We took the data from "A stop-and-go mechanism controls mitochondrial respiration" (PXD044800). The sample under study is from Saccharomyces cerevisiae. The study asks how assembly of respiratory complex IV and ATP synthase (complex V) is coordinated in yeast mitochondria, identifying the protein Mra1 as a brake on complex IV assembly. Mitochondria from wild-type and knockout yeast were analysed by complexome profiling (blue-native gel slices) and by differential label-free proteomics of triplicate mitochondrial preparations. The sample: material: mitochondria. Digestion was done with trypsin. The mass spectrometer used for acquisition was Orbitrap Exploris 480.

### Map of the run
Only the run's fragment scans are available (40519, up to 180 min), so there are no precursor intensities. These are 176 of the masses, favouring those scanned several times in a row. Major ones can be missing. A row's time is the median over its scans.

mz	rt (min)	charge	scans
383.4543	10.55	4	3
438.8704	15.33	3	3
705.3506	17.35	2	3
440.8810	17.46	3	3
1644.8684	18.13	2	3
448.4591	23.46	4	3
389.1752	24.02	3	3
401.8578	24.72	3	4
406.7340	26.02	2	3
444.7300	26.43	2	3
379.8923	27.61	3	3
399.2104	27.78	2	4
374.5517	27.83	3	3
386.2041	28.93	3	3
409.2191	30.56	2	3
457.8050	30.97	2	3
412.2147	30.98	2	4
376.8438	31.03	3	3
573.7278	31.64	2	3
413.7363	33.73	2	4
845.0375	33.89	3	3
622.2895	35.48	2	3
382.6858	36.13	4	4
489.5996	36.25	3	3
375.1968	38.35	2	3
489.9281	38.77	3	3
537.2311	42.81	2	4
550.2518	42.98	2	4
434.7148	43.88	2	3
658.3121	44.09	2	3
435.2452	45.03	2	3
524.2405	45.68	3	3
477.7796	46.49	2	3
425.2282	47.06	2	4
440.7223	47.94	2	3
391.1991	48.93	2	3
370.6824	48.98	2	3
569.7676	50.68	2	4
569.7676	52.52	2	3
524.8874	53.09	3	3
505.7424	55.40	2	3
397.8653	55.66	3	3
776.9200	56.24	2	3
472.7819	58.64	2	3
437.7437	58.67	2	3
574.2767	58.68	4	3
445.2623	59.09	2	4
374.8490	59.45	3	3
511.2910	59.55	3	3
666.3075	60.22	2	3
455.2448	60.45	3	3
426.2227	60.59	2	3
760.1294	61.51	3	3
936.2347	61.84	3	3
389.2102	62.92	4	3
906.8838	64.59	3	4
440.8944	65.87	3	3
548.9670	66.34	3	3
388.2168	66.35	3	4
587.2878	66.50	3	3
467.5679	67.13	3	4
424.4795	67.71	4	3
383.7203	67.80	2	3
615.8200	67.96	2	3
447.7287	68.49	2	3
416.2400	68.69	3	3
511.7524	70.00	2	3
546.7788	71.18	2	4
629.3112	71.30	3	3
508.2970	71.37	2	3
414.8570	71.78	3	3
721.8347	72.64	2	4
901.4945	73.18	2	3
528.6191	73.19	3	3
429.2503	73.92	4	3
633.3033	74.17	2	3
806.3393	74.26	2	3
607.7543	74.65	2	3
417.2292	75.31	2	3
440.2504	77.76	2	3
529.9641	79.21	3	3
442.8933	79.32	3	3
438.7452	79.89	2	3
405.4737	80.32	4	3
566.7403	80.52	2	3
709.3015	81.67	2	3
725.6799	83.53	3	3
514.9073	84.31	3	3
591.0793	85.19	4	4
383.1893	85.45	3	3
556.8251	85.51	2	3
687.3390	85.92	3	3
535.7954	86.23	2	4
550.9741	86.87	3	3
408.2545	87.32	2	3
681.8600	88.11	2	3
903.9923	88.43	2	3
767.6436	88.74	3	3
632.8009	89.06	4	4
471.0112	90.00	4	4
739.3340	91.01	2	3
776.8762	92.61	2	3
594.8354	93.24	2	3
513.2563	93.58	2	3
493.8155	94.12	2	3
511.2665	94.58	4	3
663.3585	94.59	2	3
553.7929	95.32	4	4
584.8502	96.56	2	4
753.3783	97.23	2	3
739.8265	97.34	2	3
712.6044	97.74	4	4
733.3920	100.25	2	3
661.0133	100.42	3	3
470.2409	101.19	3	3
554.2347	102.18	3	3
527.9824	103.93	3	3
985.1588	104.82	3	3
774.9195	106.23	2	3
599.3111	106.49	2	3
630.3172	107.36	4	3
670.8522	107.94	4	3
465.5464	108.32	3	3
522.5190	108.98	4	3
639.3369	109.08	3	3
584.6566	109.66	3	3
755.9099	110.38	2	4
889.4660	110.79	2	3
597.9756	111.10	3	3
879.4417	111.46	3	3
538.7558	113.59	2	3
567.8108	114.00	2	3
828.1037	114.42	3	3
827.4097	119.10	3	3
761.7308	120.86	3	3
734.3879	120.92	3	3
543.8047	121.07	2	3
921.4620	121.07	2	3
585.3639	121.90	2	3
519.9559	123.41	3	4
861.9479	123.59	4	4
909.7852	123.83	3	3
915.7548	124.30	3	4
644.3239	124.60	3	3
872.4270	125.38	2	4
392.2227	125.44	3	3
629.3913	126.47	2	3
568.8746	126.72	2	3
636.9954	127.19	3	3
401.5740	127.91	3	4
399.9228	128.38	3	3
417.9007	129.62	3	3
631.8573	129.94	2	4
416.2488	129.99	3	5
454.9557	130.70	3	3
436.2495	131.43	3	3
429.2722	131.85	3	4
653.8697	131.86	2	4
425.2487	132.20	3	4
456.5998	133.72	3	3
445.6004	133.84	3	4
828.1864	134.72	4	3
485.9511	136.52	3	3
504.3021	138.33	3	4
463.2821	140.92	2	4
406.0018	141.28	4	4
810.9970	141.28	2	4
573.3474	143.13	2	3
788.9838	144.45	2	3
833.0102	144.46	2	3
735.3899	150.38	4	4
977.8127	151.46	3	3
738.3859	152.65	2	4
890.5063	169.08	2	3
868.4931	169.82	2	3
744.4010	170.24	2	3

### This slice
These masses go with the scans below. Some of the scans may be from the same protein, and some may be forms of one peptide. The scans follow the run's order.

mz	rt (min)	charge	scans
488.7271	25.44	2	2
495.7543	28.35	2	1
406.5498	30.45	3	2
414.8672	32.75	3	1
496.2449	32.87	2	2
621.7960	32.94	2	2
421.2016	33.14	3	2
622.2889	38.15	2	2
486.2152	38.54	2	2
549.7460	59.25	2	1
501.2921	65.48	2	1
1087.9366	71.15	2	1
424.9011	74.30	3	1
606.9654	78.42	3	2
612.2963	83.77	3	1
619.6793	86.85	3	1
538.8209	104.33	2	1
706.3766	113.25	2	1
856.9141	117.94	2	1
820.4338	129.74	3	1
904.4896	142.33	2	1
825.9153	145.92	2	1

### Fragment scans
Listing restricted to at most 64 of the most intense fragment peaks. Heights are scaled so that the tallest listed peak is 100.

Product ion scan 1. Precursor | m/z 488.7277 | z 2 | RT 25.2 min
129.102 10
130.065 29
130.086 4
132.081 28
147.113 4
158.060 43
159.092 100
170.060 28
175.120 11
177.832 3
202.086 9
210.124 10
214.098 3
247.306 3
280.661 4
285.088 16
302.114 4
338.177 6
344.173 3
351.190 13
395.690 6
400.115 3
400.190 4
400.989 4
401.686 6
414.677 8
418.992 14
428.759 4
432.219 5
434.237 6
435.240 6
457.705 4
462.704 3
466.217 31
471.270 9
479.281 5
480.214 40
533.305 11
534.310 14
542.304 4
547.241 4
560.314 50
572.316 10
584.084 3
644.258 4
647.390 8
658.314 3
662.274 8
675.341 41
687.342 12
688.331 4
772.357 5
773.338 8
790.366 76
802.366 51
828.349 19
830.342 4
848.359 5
Suggested sequence: WDDQREK
Conf.: 55%
Other candidates: another sequence or form (45%)
Protein: Cytochrome c oxidase subunit 12, mitochondrial (COX12, Q01519), if the peptide is right
Fragment ions: [(129.102, "y1-H2O"), (130.086, "y1-NH3"), (147.113, "y1"), (159.092, "imm W"), (280.661, "y4^2"), (302.114, "b2"), (338.177, "y5^2"), (395.690, "y6^2"), (400.190, "DQR internal"), (480.214, "p-NH3^2"), (542.304, "y4-H2O"), (560.314, "y4"), (658.314, "y5-NH3"), (675.341, "y5"), (772.357, "y6-H2O"), (773.338, "y6-NH3"), (790.366, "y6"), (830.342, "b6")]

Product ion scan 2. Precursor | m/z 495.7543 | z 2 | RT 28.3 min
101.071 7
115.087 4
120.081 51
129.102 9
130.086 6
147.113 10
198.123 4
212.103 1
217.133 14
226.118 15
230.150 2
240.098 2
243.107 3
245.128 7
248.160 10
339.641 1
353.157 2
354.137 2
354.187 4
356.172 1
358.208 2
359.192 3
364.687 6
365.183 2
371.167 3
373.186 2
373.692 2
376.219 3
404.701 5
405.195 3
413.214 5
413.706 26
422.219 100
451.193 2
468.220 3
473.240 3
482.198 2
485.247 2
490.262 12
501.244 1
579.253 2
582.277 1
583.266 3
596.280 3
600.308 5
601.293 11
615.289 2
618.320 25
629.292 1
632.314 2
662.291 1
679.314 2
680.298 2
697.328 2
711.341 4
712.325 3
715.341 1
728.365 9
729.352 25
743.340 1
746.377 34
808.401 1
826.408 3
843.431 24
Suggested sequence: FPQQNQTK
Conf.: 99%
Protein: Cytochrome c oxidase subunit 12, mitochondrial (COX12, Q01519)
Fragment ions: [(101.071, "imm Q"), (120.081, "imm F"), (129.102, "y1-H2O"), (130.086, "y1-NH3"), (147.113, "y1"), (198.123, "PQ-CO internal"), (217.133, "a2"), (226.118, "PQ internal"), (230.150, "y2-H2O"), (243.107, "QN internal"), (245.128, "b2"), (248.160, "y2"), (358.208, "y3-H2O"), (359.192, "y3-NH3"), (364.687, "y6-H2O^2"), (365.183, "y6-NH3^2"), (371.167, "QQN internal"), (373.186, "b3"), (373.692, "y6^2"), (376.219, "y3"), (413.214, "y7-H2O^2"), (413.706, "y7-NH3^2"), (422.219, "y7^2"), (468.220, "PQQN internal"), (473.240, "y4-NH3"), (490.262, "y4"), (501.244, "b4"), (596.280, "PQQNQ internal"), (600.308, "y5-H2O"), (601.293, "y5-NH3"), (615.289, "b5"), (618.320, "y5"), (697.328, "PQQNQT internal"), (728.365, "y6-H2O"), (729.352, "y6-NH3"), (743.340, "b6"), (746.377, "y6"), (826.408, "y7-NH3"), (843.431, "y7")]

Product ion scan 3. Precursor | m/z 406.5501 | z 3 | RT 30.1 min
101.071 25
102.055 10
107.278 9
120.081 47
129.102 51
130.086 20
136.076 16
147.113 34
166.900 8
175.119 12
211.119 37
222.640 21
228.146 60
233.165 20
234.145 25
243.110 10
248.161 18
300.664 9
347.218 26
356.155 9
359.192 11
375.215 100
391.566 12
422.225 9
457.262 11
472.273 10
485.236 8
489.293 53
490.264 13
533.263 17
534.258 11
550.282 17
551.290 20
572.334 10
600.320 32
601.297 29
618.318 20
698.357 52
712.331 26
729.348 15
Against scan 2, this peptide measures about 227.13 Da heavier. Shared peaks include scan 2's y1, y2, y4, y5 and y7^2. Shifted by that mass: scan 2's b2 to 472.273 (b4 here), b3 to 600.320 (b5 here).
Suggested sequence: ARFPQQNQTK
Conf.: 99%
Protein: Cytochrome c oxidase subunit 12, mitochondrial (COX12, Q01519)
Fragment ions: [(101.071, "imm Q"), (120.081, "imm F"), (129.102, "y1-H2O"), (130.086, "y1-NH3"), (147.113, "y1"), (211.119, "b2-NH3"), (228.146, "b2"), (243.110, "QN internal"), (248.161, "y2"), (300.664, "b5^2"), (347.218, "a3"), (359.192, "y3-NH3"), (375.215, "b3"), (422.225, "y7^2"), (472.273, "b4"), (490.264, "y4"), (572.334, "a5"), (600.320, "b5"), (601.297, "y5-NH3"), (618.318, "y5"), (729.348, "y6-NH3")]

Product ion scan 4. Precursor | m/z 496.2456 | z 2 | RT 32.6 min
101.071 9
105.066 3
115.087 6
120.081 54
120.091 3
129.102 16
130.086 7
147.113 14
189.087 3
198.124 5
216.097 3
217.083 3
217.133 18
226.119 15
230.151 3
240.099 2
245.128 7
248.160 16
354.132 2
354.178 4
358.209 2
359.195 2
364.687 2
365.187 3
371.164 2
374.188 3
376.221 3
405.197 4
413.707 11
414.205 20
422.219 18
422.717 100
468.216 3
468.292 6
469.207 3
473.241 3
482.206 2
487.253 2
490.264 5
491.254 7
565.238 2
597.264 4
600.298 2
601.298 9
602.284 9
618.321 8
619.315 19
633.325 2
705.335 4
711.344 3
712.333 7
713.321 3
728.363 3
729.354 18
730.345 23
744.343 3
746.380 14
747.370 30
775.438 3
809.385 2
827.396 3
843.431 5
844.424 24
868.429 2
Against scan 2, the neutral mass is about 0.98 Da heavier. Shared peaks include that scan's b2, y1, y2 and y3. Moved by the same mass, divided by the ion's charge: that scan's y4 to 491.254, y5 to 619.315, y6 to 747.370, y6^2 to 374.188, y7 to 844.424.
Suggested sequence: FPQQN[+0.9840]QTK
Conf.: 50%
Other candidates: FPQQ[+0.9840]NQTK (45%)
Protein: Cytochrome c oxidase subunit 12, mitochondrial (COX12, Q01519)
Fragment ions for the leading candidate: [(101.071, "imm Q"), (120.081, "imm F"), (129.102, "y1-H2O"), (130.086, "y1-NH3"), (147.113, "y1"), (198.124, "PQ-CO internal"), (217.133, "a2"), (226.119, "PQ internal"), (230.151, "y2-H2O"), (245.128, "b2"), (248.160, "y2"), (354.178, "PQQ internal"), (358.209, "y3-H2O"), (359.195, "y3-NH3"), (365.187, "y6-H2O^2"), (374.188, "y6^2"), (376.221, "y3"), (413.707, "y7-H2O^2"), (414.205, "y7-NH3^2"), (422.717, "y7^2"), (469.207, "PQQN[+0.9840] internal"), (473.241, "y4-H2O"), (487.253, "p-H2O^2"), (491.254, "y4"), (597.264, "PQQN[+0.9840]Q internal"), (601.298, "y5-H2O"), (602.284, "y5-NH3"), (619.315, "y5"), (729.354, "y6-H2O"), (730.345, "y6-NH3"), (744.343, "b6"), (747.370, "y6"), (827.396, "y7-NH3"), (844.424, "y7")]

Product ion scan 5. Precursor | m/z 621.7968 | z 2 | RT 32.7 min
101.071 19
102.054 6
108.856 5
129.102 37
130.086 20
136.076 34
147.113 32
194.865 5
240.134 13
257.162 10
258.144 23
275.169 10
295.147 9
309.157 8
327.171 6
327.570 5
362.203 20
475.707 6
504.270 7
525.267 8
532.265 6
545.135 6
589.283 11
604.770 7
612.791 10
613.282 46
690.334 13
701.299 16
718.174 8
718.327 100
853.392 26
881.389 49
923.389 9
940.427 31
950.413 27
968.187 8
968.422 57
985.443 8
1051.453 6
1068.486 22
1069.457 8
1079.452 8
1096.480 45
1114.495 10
Suggested sequence: RFNNGEYSQK
Conf.: 99%
Protein: Mitochondrial metalloendopeptidase OMA1 (OMA1, P36163)
Fragment ions: [(101.071, "imm Q"), (102.054, "imm E"), (129.102, "y1-H2O"), (130.086, "y1-NH3"), (136.076, "imm Y"), (147.113, "y1"), (257.162, "y2-H2O"), (258.144, "y2-NH3"), (275.169, "y2"), (295.147, "b5^2"), (362.203, "y3"), (475.707, "b8-H2O^2"), (504.270, "a4"), (525.267, "y4"), (532.265, "b4"), (589.283, "b5"), (612.791, "p-H2O^2"), (613.282, "p-NH3^2"), (690.334, "a6"), (701.299, "b6-NH3"), (718.327, "b6"), (853.392, "a7"), (881.389, "b7"), (940.427, "a8"), (950.413, "b8-H2O"), (968.422, "b8"), (1068.486, "a9"), (1069.457, "y9-NH3"), (1079.452, "b9-NH3"), (1096.480, "b9")]

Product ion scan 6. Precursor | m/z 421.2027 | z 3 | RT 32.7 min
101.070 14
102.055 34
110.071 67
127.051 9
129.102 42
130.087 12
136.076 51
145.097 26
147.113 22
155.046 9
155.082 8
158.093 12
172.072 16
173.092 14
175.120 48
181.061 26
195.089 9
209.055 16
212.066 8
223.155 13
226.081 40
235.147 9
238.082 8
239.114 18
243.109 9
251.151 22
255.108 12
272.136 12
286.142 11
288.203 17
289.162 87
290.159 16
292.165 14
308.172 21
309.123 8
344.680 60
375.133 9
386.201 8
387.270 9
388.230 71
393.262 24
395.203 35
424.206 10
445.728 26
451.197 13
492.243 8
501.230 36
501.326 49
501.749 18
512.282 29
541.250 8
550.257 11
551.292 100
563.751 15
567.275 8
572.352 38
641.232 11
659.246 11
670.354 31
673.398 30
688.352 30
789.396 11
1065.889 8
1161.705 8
Suggested sequence: ENQTTHYVGGR
Conf.: 99%
Protein: NAD(P)H-hydrate epimerase (NNR1, P40165)
Fragment ions: [(101.070, "imm Q"), (102.055, "a1"), (110.071, "imm H"), (136.076, "imm Y"), (158.093, "y1-NH3"), (175.120, "y1"), (226.081, "b2-H2O"), (239.114, "TH internal"), (243.109, "NQ internal"), (272.136, "y3-NH3"), (289.162, "y3"), (344.680, "y6^2"), (386.201, "y7-H2O^2"), (388.230, "y4"), (395.203, "y7^2"), (445.728, "y8^2"), (551.292, "y5"), (688.352, "y6"), (789.396, "y7")]

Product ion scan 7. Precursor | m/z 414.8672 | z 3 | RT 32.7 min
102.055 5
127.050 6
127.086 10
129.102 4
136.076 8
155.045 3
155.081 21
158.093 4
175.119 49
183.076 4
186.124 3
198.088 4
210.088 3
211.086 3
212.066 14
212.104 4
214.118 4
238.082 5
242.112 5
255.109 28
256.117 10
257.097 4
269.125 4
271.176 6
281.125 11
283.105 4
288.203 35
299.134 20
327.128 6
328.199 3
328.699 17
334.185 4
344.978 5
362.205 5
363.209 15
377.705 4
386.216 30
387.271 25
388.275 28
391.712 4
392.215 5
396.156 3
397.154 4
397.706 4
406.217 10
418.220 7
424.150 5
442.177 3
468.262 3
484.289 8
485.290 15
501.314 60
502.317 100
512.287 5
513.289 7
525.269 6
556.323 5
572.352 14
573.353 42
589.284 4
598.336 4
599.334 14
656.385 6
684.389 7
Suggested sequence: unassigned

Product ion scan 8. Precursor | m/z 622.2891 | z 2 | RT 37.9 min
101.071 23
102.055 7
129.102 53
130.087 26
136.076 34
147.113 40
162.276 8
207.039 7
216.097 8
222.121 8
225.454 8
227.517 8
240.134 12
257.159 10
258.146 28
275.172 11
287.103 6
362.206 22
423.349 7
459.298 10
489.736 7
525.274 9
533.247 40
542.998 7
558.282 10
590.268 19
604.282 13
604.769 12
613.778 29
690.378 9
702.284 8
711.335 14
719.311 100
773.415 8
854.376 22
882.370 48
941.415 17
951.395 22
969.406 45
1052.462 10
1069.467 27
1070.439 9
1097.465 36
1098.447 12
Relative to scan 5, the neutral mass is about 0.98 Da heavier. Shared peaks include scan 5's y1, y2 and y3. Shifted by that mass: scan 5's b4 to 533.247, b5 to 590.268, b6 to 719.311, b7 to 882.370, b8 to 969.406.
Suggested sequence: RFNN[+0.9840]GEYSQK
Conf.: 98%
Protein: Mitochondrial metalloendopeptidase OMA1 (OMA1, P36163)
Fragment ions: [(101.071, "imm Q"), (102.055, "imm E"), (129.102, "y1-H2O"), (130.087, "y1-NH3"), (136.076, "imm Y"), (147.113, "y1"), (216.097, "SQ internal"), (257.159, "y2-H2O"), (258.146, "y2-NH3"), (275.172, "y2"), (362.206, "y3"), (533.247, "b4"), (590.268, "b5"), (613.778, "p-NH3^2"), (702.284, "b6-NH3"), (711.335, "y6"), (719.311, "b6"), (854.376, "a7"), (882.370, "b7"), (941.415, "a8"), (951.395, "b8-H2O"), (969.406, "b8"), (1069.467, "y9-H2O"), (1070.439, "y9-NH3"), (1097.465, "b9")]

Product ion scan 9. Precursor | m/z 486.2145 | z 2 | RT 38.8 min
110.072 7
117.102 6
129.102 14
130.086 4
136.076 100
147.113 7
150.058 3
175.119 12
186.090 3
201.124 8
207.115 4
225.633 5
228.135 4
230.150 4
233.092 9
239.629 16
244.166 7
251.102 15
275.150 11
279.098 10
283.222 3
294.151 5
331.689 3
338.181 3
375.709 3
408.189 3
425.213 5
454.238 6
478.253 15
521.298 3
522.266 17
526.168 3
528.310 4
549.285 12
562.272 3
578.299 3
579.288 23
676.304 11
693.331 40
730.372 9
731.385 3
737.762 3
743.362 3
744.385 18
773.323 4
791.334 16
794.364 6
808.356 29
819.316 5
Suggested sequence: YDNGPSYR
Conf.: 99%
Protein: Mitochondrial metalloendopeptidase OMA1 (OMA1, P36163)
Fragment ions: [(136.076, "imm Y"), (175.119, "y1"), (251.102, "a2"), (279.098, "b2"), (338.181, "y2"), (408.189, "y3-NH3"), (425.213, "y3"), (522.266, "y4"), (579.288, "y5"), (676.304, "y6-NH3"), (693.331, "y6"), (791.334, "y7-NH3"), (808.356, "y7")]

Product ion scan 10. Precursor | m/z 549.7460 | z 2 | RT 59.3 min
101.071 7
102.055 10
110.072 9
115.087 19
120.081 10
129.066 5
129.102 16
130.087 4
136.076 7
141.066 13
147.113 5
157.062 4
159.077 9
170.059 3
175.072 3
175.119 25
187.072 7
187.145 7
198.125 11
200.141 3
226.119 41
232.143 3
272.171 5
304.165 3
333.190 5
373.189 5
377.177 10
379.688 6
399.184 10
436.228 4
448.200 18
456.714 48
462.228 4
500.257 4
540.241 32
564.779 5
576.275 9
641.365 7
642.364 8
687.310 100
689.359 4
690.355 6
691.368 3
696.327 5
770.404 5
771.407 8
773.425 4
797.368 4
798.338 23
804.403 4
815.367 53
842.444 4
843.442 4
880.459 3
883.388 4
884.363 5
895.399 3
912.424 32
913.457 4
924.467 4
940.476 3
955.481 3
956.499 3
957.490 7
Suggested sequence: ADPQFYSDR
Conf.: 99%
Protein: ATPase synthesis protein 25, mitochondrial (ATP25, Q03153)
Fragment ions: [(101.071, "imm Q"), (120.081, "imm F"), (136.076, "imm Y"), (159.077, "a2"), (175.119, "y1"), (187.072, "b2"), (198.125, "PQ-CO internal"), (226.119, "PQ internal"), (373.189, "PQF internal"), (377.177, "y3"), (399.184, "y6-H2O^2"), (448.200, "y7-NH3^2"), (456.714, "y7^2"), (540.241, "y4"), (687.310, "y5"), (798.338, "y6-NH3"), (815.367, "y6"), (895.399, "y7-NH3"), (912.424, "y7")]

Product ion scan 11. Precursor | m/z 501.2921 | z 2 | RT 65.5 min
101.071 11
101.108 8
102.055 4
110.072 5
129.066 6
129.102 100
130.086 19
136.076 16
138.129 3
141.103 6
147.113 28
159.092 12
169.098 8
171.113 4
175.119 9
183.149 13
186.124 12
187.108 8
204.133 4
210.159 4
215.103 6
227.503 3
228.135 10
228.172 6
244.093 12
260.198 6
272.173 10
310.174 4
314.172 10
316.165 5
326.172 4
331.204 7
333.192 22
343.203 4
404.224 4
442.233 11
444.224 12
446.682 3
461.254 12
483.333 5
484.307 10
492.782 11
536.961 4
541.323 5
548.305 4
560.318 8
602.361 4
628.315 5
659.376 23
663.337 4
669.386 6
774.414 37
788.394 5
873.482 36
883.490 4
Suggested sequence: KVDVVQWK
Conf.: 99%
Protein: ATPase synthesis protein 25, mitochondrial (ATP25, Q03153)
Fragment ions: [(101.071, "imm Q"), (101.108, "a1"), (129.102, "y1-H2O"), (130.086, "y1-NH3"), (147.113, "y1"), (159.092, "imm W"), (187.108, "VD-CO internal"), (210.159, "b2-H2O"), (215.103, "VD internal"), (228.135, "VQ internal"), (228.172, "b2"), (314.172, "VDV internal"), (316.165, "y2-NH3"), (326.172, "b3-NH3"), (333.192, "y2"), (343.203, "b3"), (444.224, "y3-NH3"), (461.254, "y3"), (492.782, "p-NH3^2"), (560.318, "y4"), (659.376, "y5"), (669.386, "b6"), (774.414, "y6"), (873.482, "y7")]

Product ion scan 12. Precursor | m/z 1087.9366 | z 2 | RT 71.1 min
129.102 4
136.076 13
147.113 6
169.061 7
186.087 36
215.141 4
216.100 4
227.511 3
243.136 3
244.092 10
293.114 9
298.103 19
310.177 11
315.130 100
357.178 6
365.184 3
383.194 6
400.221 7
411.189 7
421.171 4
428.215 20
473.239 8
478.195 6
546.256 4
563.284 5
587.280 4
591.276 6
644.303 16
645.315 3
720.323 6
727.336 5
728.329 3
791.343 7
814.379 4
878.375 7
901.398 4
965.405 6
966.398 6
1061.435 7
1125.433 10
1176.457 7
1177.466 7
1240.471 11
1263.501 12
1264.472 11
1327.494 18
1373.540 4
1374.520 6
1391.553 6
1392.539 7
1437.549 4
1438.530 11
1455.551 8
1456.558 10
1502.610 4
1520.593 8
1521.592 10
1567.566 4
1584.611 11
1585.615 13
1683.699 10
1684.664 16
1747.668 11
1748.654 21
Suggested sequence: ANEIYEQSDC[+57.0215]SSM[+15.9949]GNYYK
Conf.: 99%
Protein: Mitochondrial metalloendopeptidase OMA1 (OMA1, P36163)
Fragment ions: [(129.102, "y1-H2O"), (136.076, "imm Y"), (147.113, "y1"), (169.061, "b2-NH3"), (186.087, "b2"), (215.141, "EI-CO internal"), (216.100, "QS internal"), (243.136, "EI internal"), (244.092, "NE internal"), (293.114, "YE internal"), (298.103, "b3-NH3"), (310.177, "y2"), (315.130, "b3"), (357.178, "NEI internal"), (400.221, "a4"), (411.189, "b4-NH3"), (421.171, "YEQ internal"), (428.215, "b4"), (473.239, "y3"), (563.284, "a5"), (587.280, "y4"), (591.276, "b5"), (644.303, "y5"), (720.323, "b6"), (791.343, "y6"), (814.379, "y7-CH4SO"), (878.375, "y7"), (965.405, "y8"), (1061.435, "y9-CH4SO"), (1125.433, "y9"), (1176.457, "y10-CH4SO"), (1177.466, "y10-CH4SO+i"), (1240.471, "y10"), (1263.501, "y11-CH4SO"), (1327.494, "y11"), (1391.553, "y12-CH4SO"), (1437.549, "y12-H2O"), (1438.530, "y12-NH3"), (1455.551, "y12"), (1456.558, "y12+i"), (1520.593, "y13-CH4SO"), (1521.592, "y13-CH4SO+i"), (1567.566, "y13-NH3"), (1584.611, "y13"), (1585.615, "y13+i"), (1747.668, "y14")]

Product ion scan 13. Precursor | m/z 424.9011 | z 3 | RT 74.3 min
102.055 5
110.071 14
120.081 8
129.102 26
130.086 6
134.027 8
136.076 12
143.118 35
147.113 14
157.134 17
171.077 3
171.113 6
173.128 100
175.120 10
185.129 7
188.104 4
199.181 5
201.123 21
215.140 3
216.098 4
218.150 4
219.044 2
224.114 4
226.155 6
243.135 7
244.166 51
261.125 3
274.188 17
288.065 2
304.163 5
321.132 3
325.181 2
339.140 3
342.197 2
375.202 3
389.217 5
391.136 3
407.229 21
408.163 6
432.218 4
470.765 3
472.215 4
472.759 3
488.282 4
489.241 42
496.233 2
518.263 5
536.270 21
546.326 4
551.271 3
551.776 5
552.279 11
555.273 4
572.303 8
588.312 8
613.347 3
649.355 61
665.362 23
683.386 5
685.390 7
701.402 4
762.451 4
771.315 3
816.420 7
Suggested sequence: NTLKDLVGQER
Conf.: 99%
Protein: ATPase synthesis protein 25, mitochondrial (ATP25, Q03153)
Fragment ions: [(102.055, "imm E"), (175.120, "y1"), (188.104, "a2"), (216.098, "b2"), (304.163, "y2"), (342.197, "y6-H2O^2"), (432.218, "y3"), (472.215, "y4-NH3"), (472.759, "y8^2"), (489.241, "y4"), (555.273, "b5-NH3"), (572.303, "b5"), (588.312, "y5"), (683.386, "y6-H2O"), (685.390, "b6"), (701.402, "y6"), (816.420, "y7")]

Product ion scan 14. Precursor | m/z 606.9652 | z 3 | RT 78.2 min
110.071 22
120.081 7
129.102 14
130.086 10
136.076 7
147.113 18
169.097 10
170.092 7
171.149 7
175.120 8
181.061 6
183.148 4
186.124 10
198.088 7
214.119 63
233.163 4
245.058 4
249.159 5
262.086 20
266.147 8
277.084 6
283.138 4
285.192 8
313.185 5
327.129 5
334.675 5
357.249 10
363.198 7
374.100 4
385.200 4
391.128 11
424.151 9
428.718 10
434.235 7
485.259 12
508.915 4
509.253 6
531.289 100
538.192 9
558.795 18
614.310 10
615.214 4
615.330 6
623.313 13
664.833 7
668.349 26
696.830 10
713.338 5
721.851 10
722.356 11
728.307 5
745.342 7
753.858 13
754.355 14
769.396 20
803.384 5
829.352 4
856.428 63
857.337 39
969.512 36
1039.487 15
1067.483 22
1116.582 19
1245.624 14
Suggested sequence: GGVVNM[+15.9949]EFLSTHPASTR
Conf.: 99%
Protein: Mitochondrial metalloendopeptidase OMA1 (OMA1, P36163)
Fragment ions: [(110.071, "imm H"), (120.081, "imm F"), (169.097, "PA internal"), (175.120, "y1"), (186.124, "a3"), (214.119, "b3"), (262.086, "NM[+15.9949] internal"), (266.147, "y5^2"), (277.084, "M[+15.9949]E internal"), (285.192, "a4"), (313.185, "b4"), (334.675, "y6^2"), (363.198, "y3"), (385.200, "y7^2"), (391.128, "NM[+15.9949]E internal"), (424.151, "M[+15.9949]EF internal"), (428.718, "y8^2"), (434.235, "y4"), (485.259, "y9^2"), (531.289, "y5"), (558.795, "y10^2"), (614.310, "y11-H2O^2"), (623.313, "y11^2"), (664.833, "y12-CH4SO^2"), (668.349, "y6"), (696.830, "y12^2"), (721.851, "y13-CH4SO^2"), (722.356, "y13-CH4SO^2+i"), (745.342, "y13-NH3^2"), (753.858, "y13^2"), (754.355, "y13^2+i"), (769.396, "y7"), (803.384, "y14^2"), (856.428, "y8"), (969.512, "y9"), (1116.582, "y10"), (1245.624, "y11")]

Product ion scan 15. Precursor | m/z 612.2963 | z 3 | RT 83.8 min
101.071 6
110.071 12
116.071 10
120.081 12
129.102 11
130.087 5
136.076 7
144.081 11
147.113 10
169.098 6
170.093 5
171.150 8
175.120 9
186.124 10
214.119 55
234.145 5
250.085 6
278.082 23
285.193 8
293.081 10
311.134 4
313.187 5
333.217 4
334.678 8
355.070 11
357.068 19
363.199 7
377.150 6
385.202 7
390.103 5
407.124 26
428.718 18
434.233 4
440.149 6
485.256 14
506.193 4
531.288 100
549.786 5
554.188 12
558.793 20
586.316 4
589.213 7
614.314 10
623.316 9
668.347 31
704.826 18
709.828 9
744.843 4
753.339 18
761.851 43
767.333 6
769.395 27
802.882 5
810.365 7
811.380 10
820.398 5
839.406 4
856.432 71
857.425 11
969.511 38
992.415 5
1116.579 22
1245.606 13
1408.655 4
Against scan 14, the neutral mass is about 15.99 Da heavier. Shared peaks include that scan's y7^2, y8, y8^2, y9, y9^2, y10, y10^2 and y11^2. Moved by the same mass, divided by the ion's charge: scan 14's y12^2 to 704.826, y13^2 to 761.851, y14^2 to 811.380.
Suggested sequence: GGVVNM[+31.9898]EFLSTHPASTR
Conf.: 90%
Protein: Mitochondrial metalloendopeptidase OMA1 (OMA1, P36163)
Fragment ions: [(110.071, "imm H"), (120.081, "imm F"), (169.098, "PA internal"), (175.120, "y1"), (186.124, "a3"), (214.119, "b3"), (250.085, "NM[+31.9898]-CO internal"), (278.082, "NM[+31.9898] internal"), (285.193, "a4"), (293.081, "M[+31.9898]E internal"), (313.187, "b4"), (334.678, "y6^2"), (363.199, "y3"), (377.150, "VNM[+31.9898] internal"), (385.202, "y7^2"), (407.124, "NM[+31.9898]E internal"), (428.718, "y8^2"), (434.233, "y4"), (440.149, "M[+31.9898]EF internal"), (485.256, "y9^2"), (506.193, "VNM[+31.9898]E internal"), (531.288, "y5"), (549.786, "y10-H2O^2"), (554.188, "NM[+31.9898]EF internal"), (558.793, "y10^2"), (614.314, "y11-H2O^2"), (623.316, "y11^2"), (668.347, "y6"), (704.826, "y12^2"), (753.339, "y13-NH3^2"), (761.851, "y13^2"), (769.395, "y7"), (811.380, "y14^2"), (839.406, "y8-NH3"), (856.432, "y8"), (969.511, "y9"), (1116.579, "y10"), (1408.655, "y12")]

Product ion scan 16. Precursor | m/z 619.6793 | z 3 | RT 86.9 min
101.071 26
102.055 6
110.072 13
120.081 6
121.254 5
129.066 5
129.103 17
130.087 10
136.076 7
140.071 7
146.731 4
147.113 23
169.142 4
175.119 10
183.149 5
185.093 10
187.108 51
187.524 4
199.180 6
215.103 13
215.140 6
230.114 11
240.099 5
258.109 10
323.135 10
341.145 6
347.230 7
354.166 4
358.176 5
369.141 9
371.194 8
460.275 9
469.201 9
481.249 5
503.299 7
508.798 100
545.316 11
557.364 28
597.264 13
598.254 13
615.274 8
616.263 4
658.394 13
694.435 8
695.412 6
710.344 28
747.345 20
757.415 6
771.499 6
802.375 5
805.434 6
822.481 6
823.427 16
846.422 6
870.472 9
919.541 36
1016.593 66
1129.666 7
Suggested sequence: QTQQEILPPQHPLSIK
Conf.: 99%
Protein: Mitochondrial metalloendopeptidase OMA1 (OMA1, P36163)
Fragment ions: [(101.071, "a1"), (102.055, "imm E"), (110.072, "imm H"), (129.103, "y1-H2O"), (130.087, "y1-NH3"), (147.113, "y1"), (230.114, "b2"), (240.099, "QE-H2O internal"), (258.109, "QE internal"), (341.145, "b3-NH3"), (347.230, "y3"), (358.176, "b3"), (371.194, "QEI internal"), (460.275, "y8^2"), (469.201, "b4-NH3"), (508.798, "y9^2"), (557.364, "y5"), (597.264, "b5-H2O"), (598.254, "b5-NH3"), (615.274, "b5"), (694.435, "y6"), (710.344, "b6-H2O"), (822.481, "y7"), (823.427, "b7-H2O"), (919.541, "y8"), (1016.593, "y9"), (1129.666, "y10")]

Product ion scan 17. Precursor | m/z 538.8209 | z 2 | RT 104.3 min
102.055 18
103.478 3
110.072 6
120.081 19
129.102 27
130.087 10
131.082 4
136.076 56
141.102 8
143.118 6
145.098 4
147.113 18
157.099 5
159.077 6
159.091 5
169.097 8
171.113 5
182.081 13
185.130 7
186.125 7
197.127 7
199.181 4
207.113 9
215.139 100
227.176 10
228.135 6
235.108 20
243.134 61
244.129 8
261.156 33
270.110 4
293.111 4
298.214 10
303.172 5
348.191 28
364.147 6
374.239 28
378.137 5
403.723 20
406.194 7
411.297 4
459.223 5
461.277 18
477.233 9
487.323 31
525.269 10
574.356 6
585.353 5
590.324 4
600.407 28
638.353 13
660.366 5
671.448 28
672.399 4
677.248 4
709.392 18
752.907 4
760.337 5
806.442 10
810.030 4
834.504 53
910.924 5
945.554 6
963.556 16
Suggested sequence: LEYAILLNK
Conf.: 99%
Protein: ATPase synthesis protein 25, mitochondrial (ATP25, Q03153)
Fragment ions: [(102.055, "imm E"), (129.102, "y1-H2O"), (130.087, "y1-NH3"), (136.076, "imm Y"), (147.113, "y1"), (185.130, "AI internal"), (199.181, "IL-CO internal"), (207.113, "YA-CO internal"), (215.139, "a2"), (227.176, "IL internal"), (228.135, "LN internal"), (235.108, "YA internal"), (243.134, "b2"), (244.129, "y2-NH3"), (261.156, "y2"), (293.111, "EY internal"), (298.214, "AIL internal"), (348.191, "YAI internal"), (364.147, "EYA internal"), (374.239, "y3"), (406.194, "b3"), (411.297, "AILL internal"), (459.223, "b4-H2O"), (461.277, "YAIL internal"), (477.233, "b4"), (487.323, "y4"), (590.324, "b5"), (600.407, "y5"), (671.448, "y6"), (834.504, "y7"), (945.554, "y8-H2O"), (963.556, "y8")]

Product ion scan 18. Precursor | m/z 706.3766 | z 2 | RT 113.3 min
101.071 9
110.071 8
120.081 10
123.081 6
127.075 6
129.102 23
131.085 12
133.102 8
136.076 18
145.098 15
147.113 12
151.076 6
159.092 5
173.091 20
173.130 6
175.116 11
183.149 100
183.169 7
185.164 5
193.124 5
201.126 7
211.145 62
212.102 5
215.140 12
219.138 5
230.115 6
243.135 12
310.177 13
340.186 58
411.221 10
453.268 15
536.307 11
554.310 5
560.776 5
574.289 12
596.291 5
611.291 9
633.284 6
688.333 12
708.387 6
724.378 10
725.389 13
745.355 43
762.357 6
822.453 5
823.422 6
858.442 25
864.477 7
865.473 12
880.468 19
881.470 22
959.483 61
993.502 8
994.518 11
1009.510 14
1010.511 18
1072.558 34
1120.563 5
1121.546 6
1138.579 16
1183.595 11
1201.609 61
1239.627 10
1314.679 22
Suggested sequence: PLELTIGNYTYK
Conf.: 99%
Protein: Mitochondrial metalloendopeptidase OMA1 (OMA1, P36163)
Fragment ions: [(129.102, "y1-H2O"), (136.076, "imm Y"), (147.113, "y1"), (183.149, "a2"), (211.145, "b2"), (215.140, "LT internal"), (243.135, "LE internal"), (310.177, "y2"), (340.186, "b3"), (411.221, "y3"), (453.268, "b4"), (536.307, "b5-H2O"), (554.310, "b5"), (574.289, "y4"), (688.333, "y5"), (745.355, "y6"), (858.442, "y7"), (959.483, "y8"), (1072.558, "y9"), (1183.595, "y10-H2O"), (1201.609, "y10"), (1314.679, "y11")]

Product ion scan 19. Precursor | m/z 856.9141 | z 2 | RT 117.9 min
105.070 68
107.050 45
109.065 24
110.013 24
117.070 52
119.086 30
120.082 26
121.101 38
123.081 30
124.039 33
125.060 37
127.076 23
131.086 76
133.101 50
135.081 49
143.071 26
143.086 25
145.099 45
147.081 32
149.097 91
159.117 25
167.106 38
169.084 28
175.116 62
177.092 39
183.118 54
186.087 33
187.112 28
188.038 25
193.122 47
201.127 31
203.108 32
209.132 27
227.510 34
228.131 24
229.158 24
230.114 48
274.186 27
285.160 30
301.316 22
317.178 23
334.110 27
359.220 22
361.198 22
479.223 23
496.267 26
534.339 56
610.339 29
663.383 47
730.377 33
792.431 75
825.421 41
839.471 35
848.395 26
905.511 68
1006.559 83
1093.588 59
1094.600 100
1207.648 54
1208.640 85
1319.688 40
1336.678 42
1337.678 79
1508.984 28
Suggested sequence: TAGM[+15.9949]ENSTLEEFLVR
Conf.: 99%
Protein: ATPase synthesis protein 25, mitochondrial (ATP25, Q03153)
Fragment ions: [(120.082, "imm F"), (145.099, "a2"), (175.116, "y1"), (230.114, "b3"), (274.186, "y2"), (334.110, "GM[+15.9949]E internal"), (534.339, "y4"), (663.383, "y5"), (792.431, "y6"), (848.395, "p-NH3^2"), (905.511, "y7"), (1006.559, "y8"), (1093.588, "y9"), (1207.648, "y10"), (1336.678, "y11")]

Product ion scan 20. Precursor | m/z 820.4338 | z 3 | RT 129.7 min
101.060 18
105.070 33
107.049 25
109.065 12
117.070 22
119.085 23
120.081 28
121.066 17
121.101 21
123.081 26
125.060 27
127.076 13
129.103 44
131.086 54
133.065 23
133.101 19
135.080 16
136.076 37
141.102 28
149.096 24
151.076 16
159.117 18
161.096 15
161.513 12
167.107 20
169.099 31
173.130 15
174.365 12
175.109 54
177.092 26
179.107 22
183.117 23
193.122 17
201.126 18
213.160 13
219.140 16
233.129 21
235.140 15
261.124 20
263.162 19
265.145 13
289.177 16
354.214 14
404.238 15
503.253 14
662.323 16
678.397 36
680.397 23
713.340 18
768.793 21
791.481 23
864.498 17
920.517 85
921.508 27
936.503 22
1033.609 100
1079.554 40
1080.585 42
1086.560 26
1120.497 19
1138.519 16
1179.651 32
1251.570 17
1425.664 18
Suggested sequence: not identified

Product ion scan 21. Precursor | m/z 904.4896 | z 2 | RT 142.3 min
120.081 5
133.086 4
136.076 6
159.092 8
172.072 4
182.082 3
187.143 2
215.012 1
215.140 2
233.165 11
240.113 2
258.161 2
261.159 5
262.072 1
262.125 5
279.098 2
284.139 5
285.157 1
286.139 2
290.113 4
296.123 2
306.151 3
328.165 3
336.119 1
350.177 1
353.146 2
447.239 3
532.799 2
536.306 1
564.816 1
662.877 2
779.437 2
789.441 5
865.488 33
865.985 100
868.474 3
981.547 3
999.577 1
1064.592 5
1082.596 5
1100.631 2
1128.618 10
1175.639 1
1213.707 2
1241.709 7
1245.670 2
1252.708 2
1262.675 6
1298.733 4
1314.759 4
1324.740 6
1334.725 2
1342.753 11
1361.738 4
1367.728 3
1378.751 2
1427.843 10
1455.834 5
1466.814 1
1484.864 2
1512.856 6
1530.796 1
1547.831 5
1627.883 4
Suggested sequence: FIWVSRPLELTIGNY
Conf.: 99%
Protein: Mitochondrial metalloendopeptidase OMA1 (OMA1, P36163)
Fragment ions: [(120.081, "imm F"), (136.076, "imm Y"), (159.092, "imm W"), (182.082, "y1"), (233.165, "a2"), (261.159, "b2"), (279.098, "y2-NH3"), (285.157, "IGN internal"), (296.123, "y2"), (336.119, "y3-NH3"), (353.146, "y3"), (447.239, "b3"), (564.816, "b9^2"), (662.877, "b11-H2O^2"), (789.441, "b6"), (868.474, "b7-H2O"), (999.577, "b8"), (1100.631, "a9"), (1128.618, "b9"), (1175.639, "y10"), (1213.707, "a10"), (1241.709, "b10"), (1262.675, "y11"), (1314.759, "a11"), (1324.740, "b11-H2O"), (1342.753, "b11"), (1361.738, "y12"), (1427.843, "a12"), (1455.834, "b12"), (1484.864, "a13"), (1512.856, "b13"), (1530.796, "y13-NH3"), (1547.831, "y13")]

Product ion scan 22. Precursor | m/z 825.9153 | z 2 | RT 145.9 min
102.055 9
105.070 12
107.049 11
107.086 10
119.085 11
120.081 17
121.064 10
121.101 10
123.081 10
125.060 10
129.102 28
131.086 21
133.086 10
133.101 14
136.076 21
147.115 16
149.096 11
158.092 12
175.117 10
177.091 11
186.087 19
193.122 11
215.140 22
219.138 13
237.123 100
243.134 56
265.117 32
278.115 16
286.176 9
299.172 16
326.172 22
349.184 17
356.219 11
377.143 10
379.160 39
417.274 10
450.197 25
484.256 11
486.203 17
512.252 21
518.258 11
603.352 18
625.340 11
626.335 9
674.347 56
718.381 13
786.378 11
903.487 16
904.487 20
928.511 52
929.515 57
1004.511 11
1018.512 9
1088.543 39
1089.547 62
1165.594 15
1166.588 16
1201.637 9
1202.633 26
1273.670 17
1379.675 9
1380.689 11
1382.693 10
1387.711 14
Suggested sequence: unassigned

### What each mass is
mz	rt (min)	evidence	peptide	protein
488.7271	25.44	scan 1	WDDQREK (uncertain)	COX12, if the peptide is right
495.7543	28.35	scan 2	FPQQNQTK	COX12
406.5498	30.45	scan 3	ARFPQQNQTK	COX12
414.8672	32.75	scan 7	no label	-
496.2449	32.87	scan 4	FPQQN[+0.9840]QTK (site uncertain)	COX12
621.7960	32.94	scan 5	RFNNGEYSQK	OMA1
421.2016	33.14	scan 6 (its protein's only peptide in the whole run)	ENQTTHYVGGR	NNR1 (rests on one peptide)
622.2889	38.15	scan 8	RFNN[+0.9840]GEYSQK	OMA1
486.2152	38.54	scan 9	YDNGPSYR	OMA1
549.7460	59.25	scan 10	ADPQFYSDR	ATP25
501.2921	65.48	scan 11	KVDVVQWK	ATP25
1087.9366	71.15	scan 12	ANEIYEQSDC[+57.0215]SSM[+15.9949]GNYYK	OMA1
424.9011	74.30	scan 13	NTLKDLVGQER	ATP25
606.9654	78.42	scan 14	GGVVNM[+15.9949]EFLSTHPASTR	OMA1
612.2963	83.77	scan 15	GGVVNM[+31.9898]EFLSTHPASTR	OMA1
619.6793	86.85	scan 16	QTQQEILPPQHPLSIK	OMA1
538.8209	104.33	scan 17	LEYAILLNK	ATP25
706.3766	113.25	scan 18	PLELTIGNYTYK	OMA1
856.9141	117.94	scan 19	TAGM[+15.9949]ENSTLEEFLVR	ATP25
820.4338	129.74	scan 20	no label	-
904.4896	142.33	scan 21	FIWVSRPLELTIGNY	OMA1
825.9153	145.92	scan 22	no label	-

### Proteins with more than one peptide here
- Scans 2, 3 and 4: 2 peptides of Cytochrome c oxidase subunit 12, mitochondrial (COX12, Q01519). These scans cover residues 16-25 of its 83 residues. Scan 1 may belong here too.
- Scans 5, 8, 9, 12, 14, 15, 16, 18 and 21: 7 peptides of Mitochondrial metalloendopeptidase OMA1 (OMA1, P36163). These scans cover residues 35-52, 94-111, 116-131, 295-311 and 323-340 of its 345 residues.
- Scans 10, 11, 13, 17 and 19: 5 peptides of ATPase synthesis protein 25, mitochondrial (ATP25, Q03153). These scans cover residues 338-356, 379-396 and 593-607 of its 612 residues.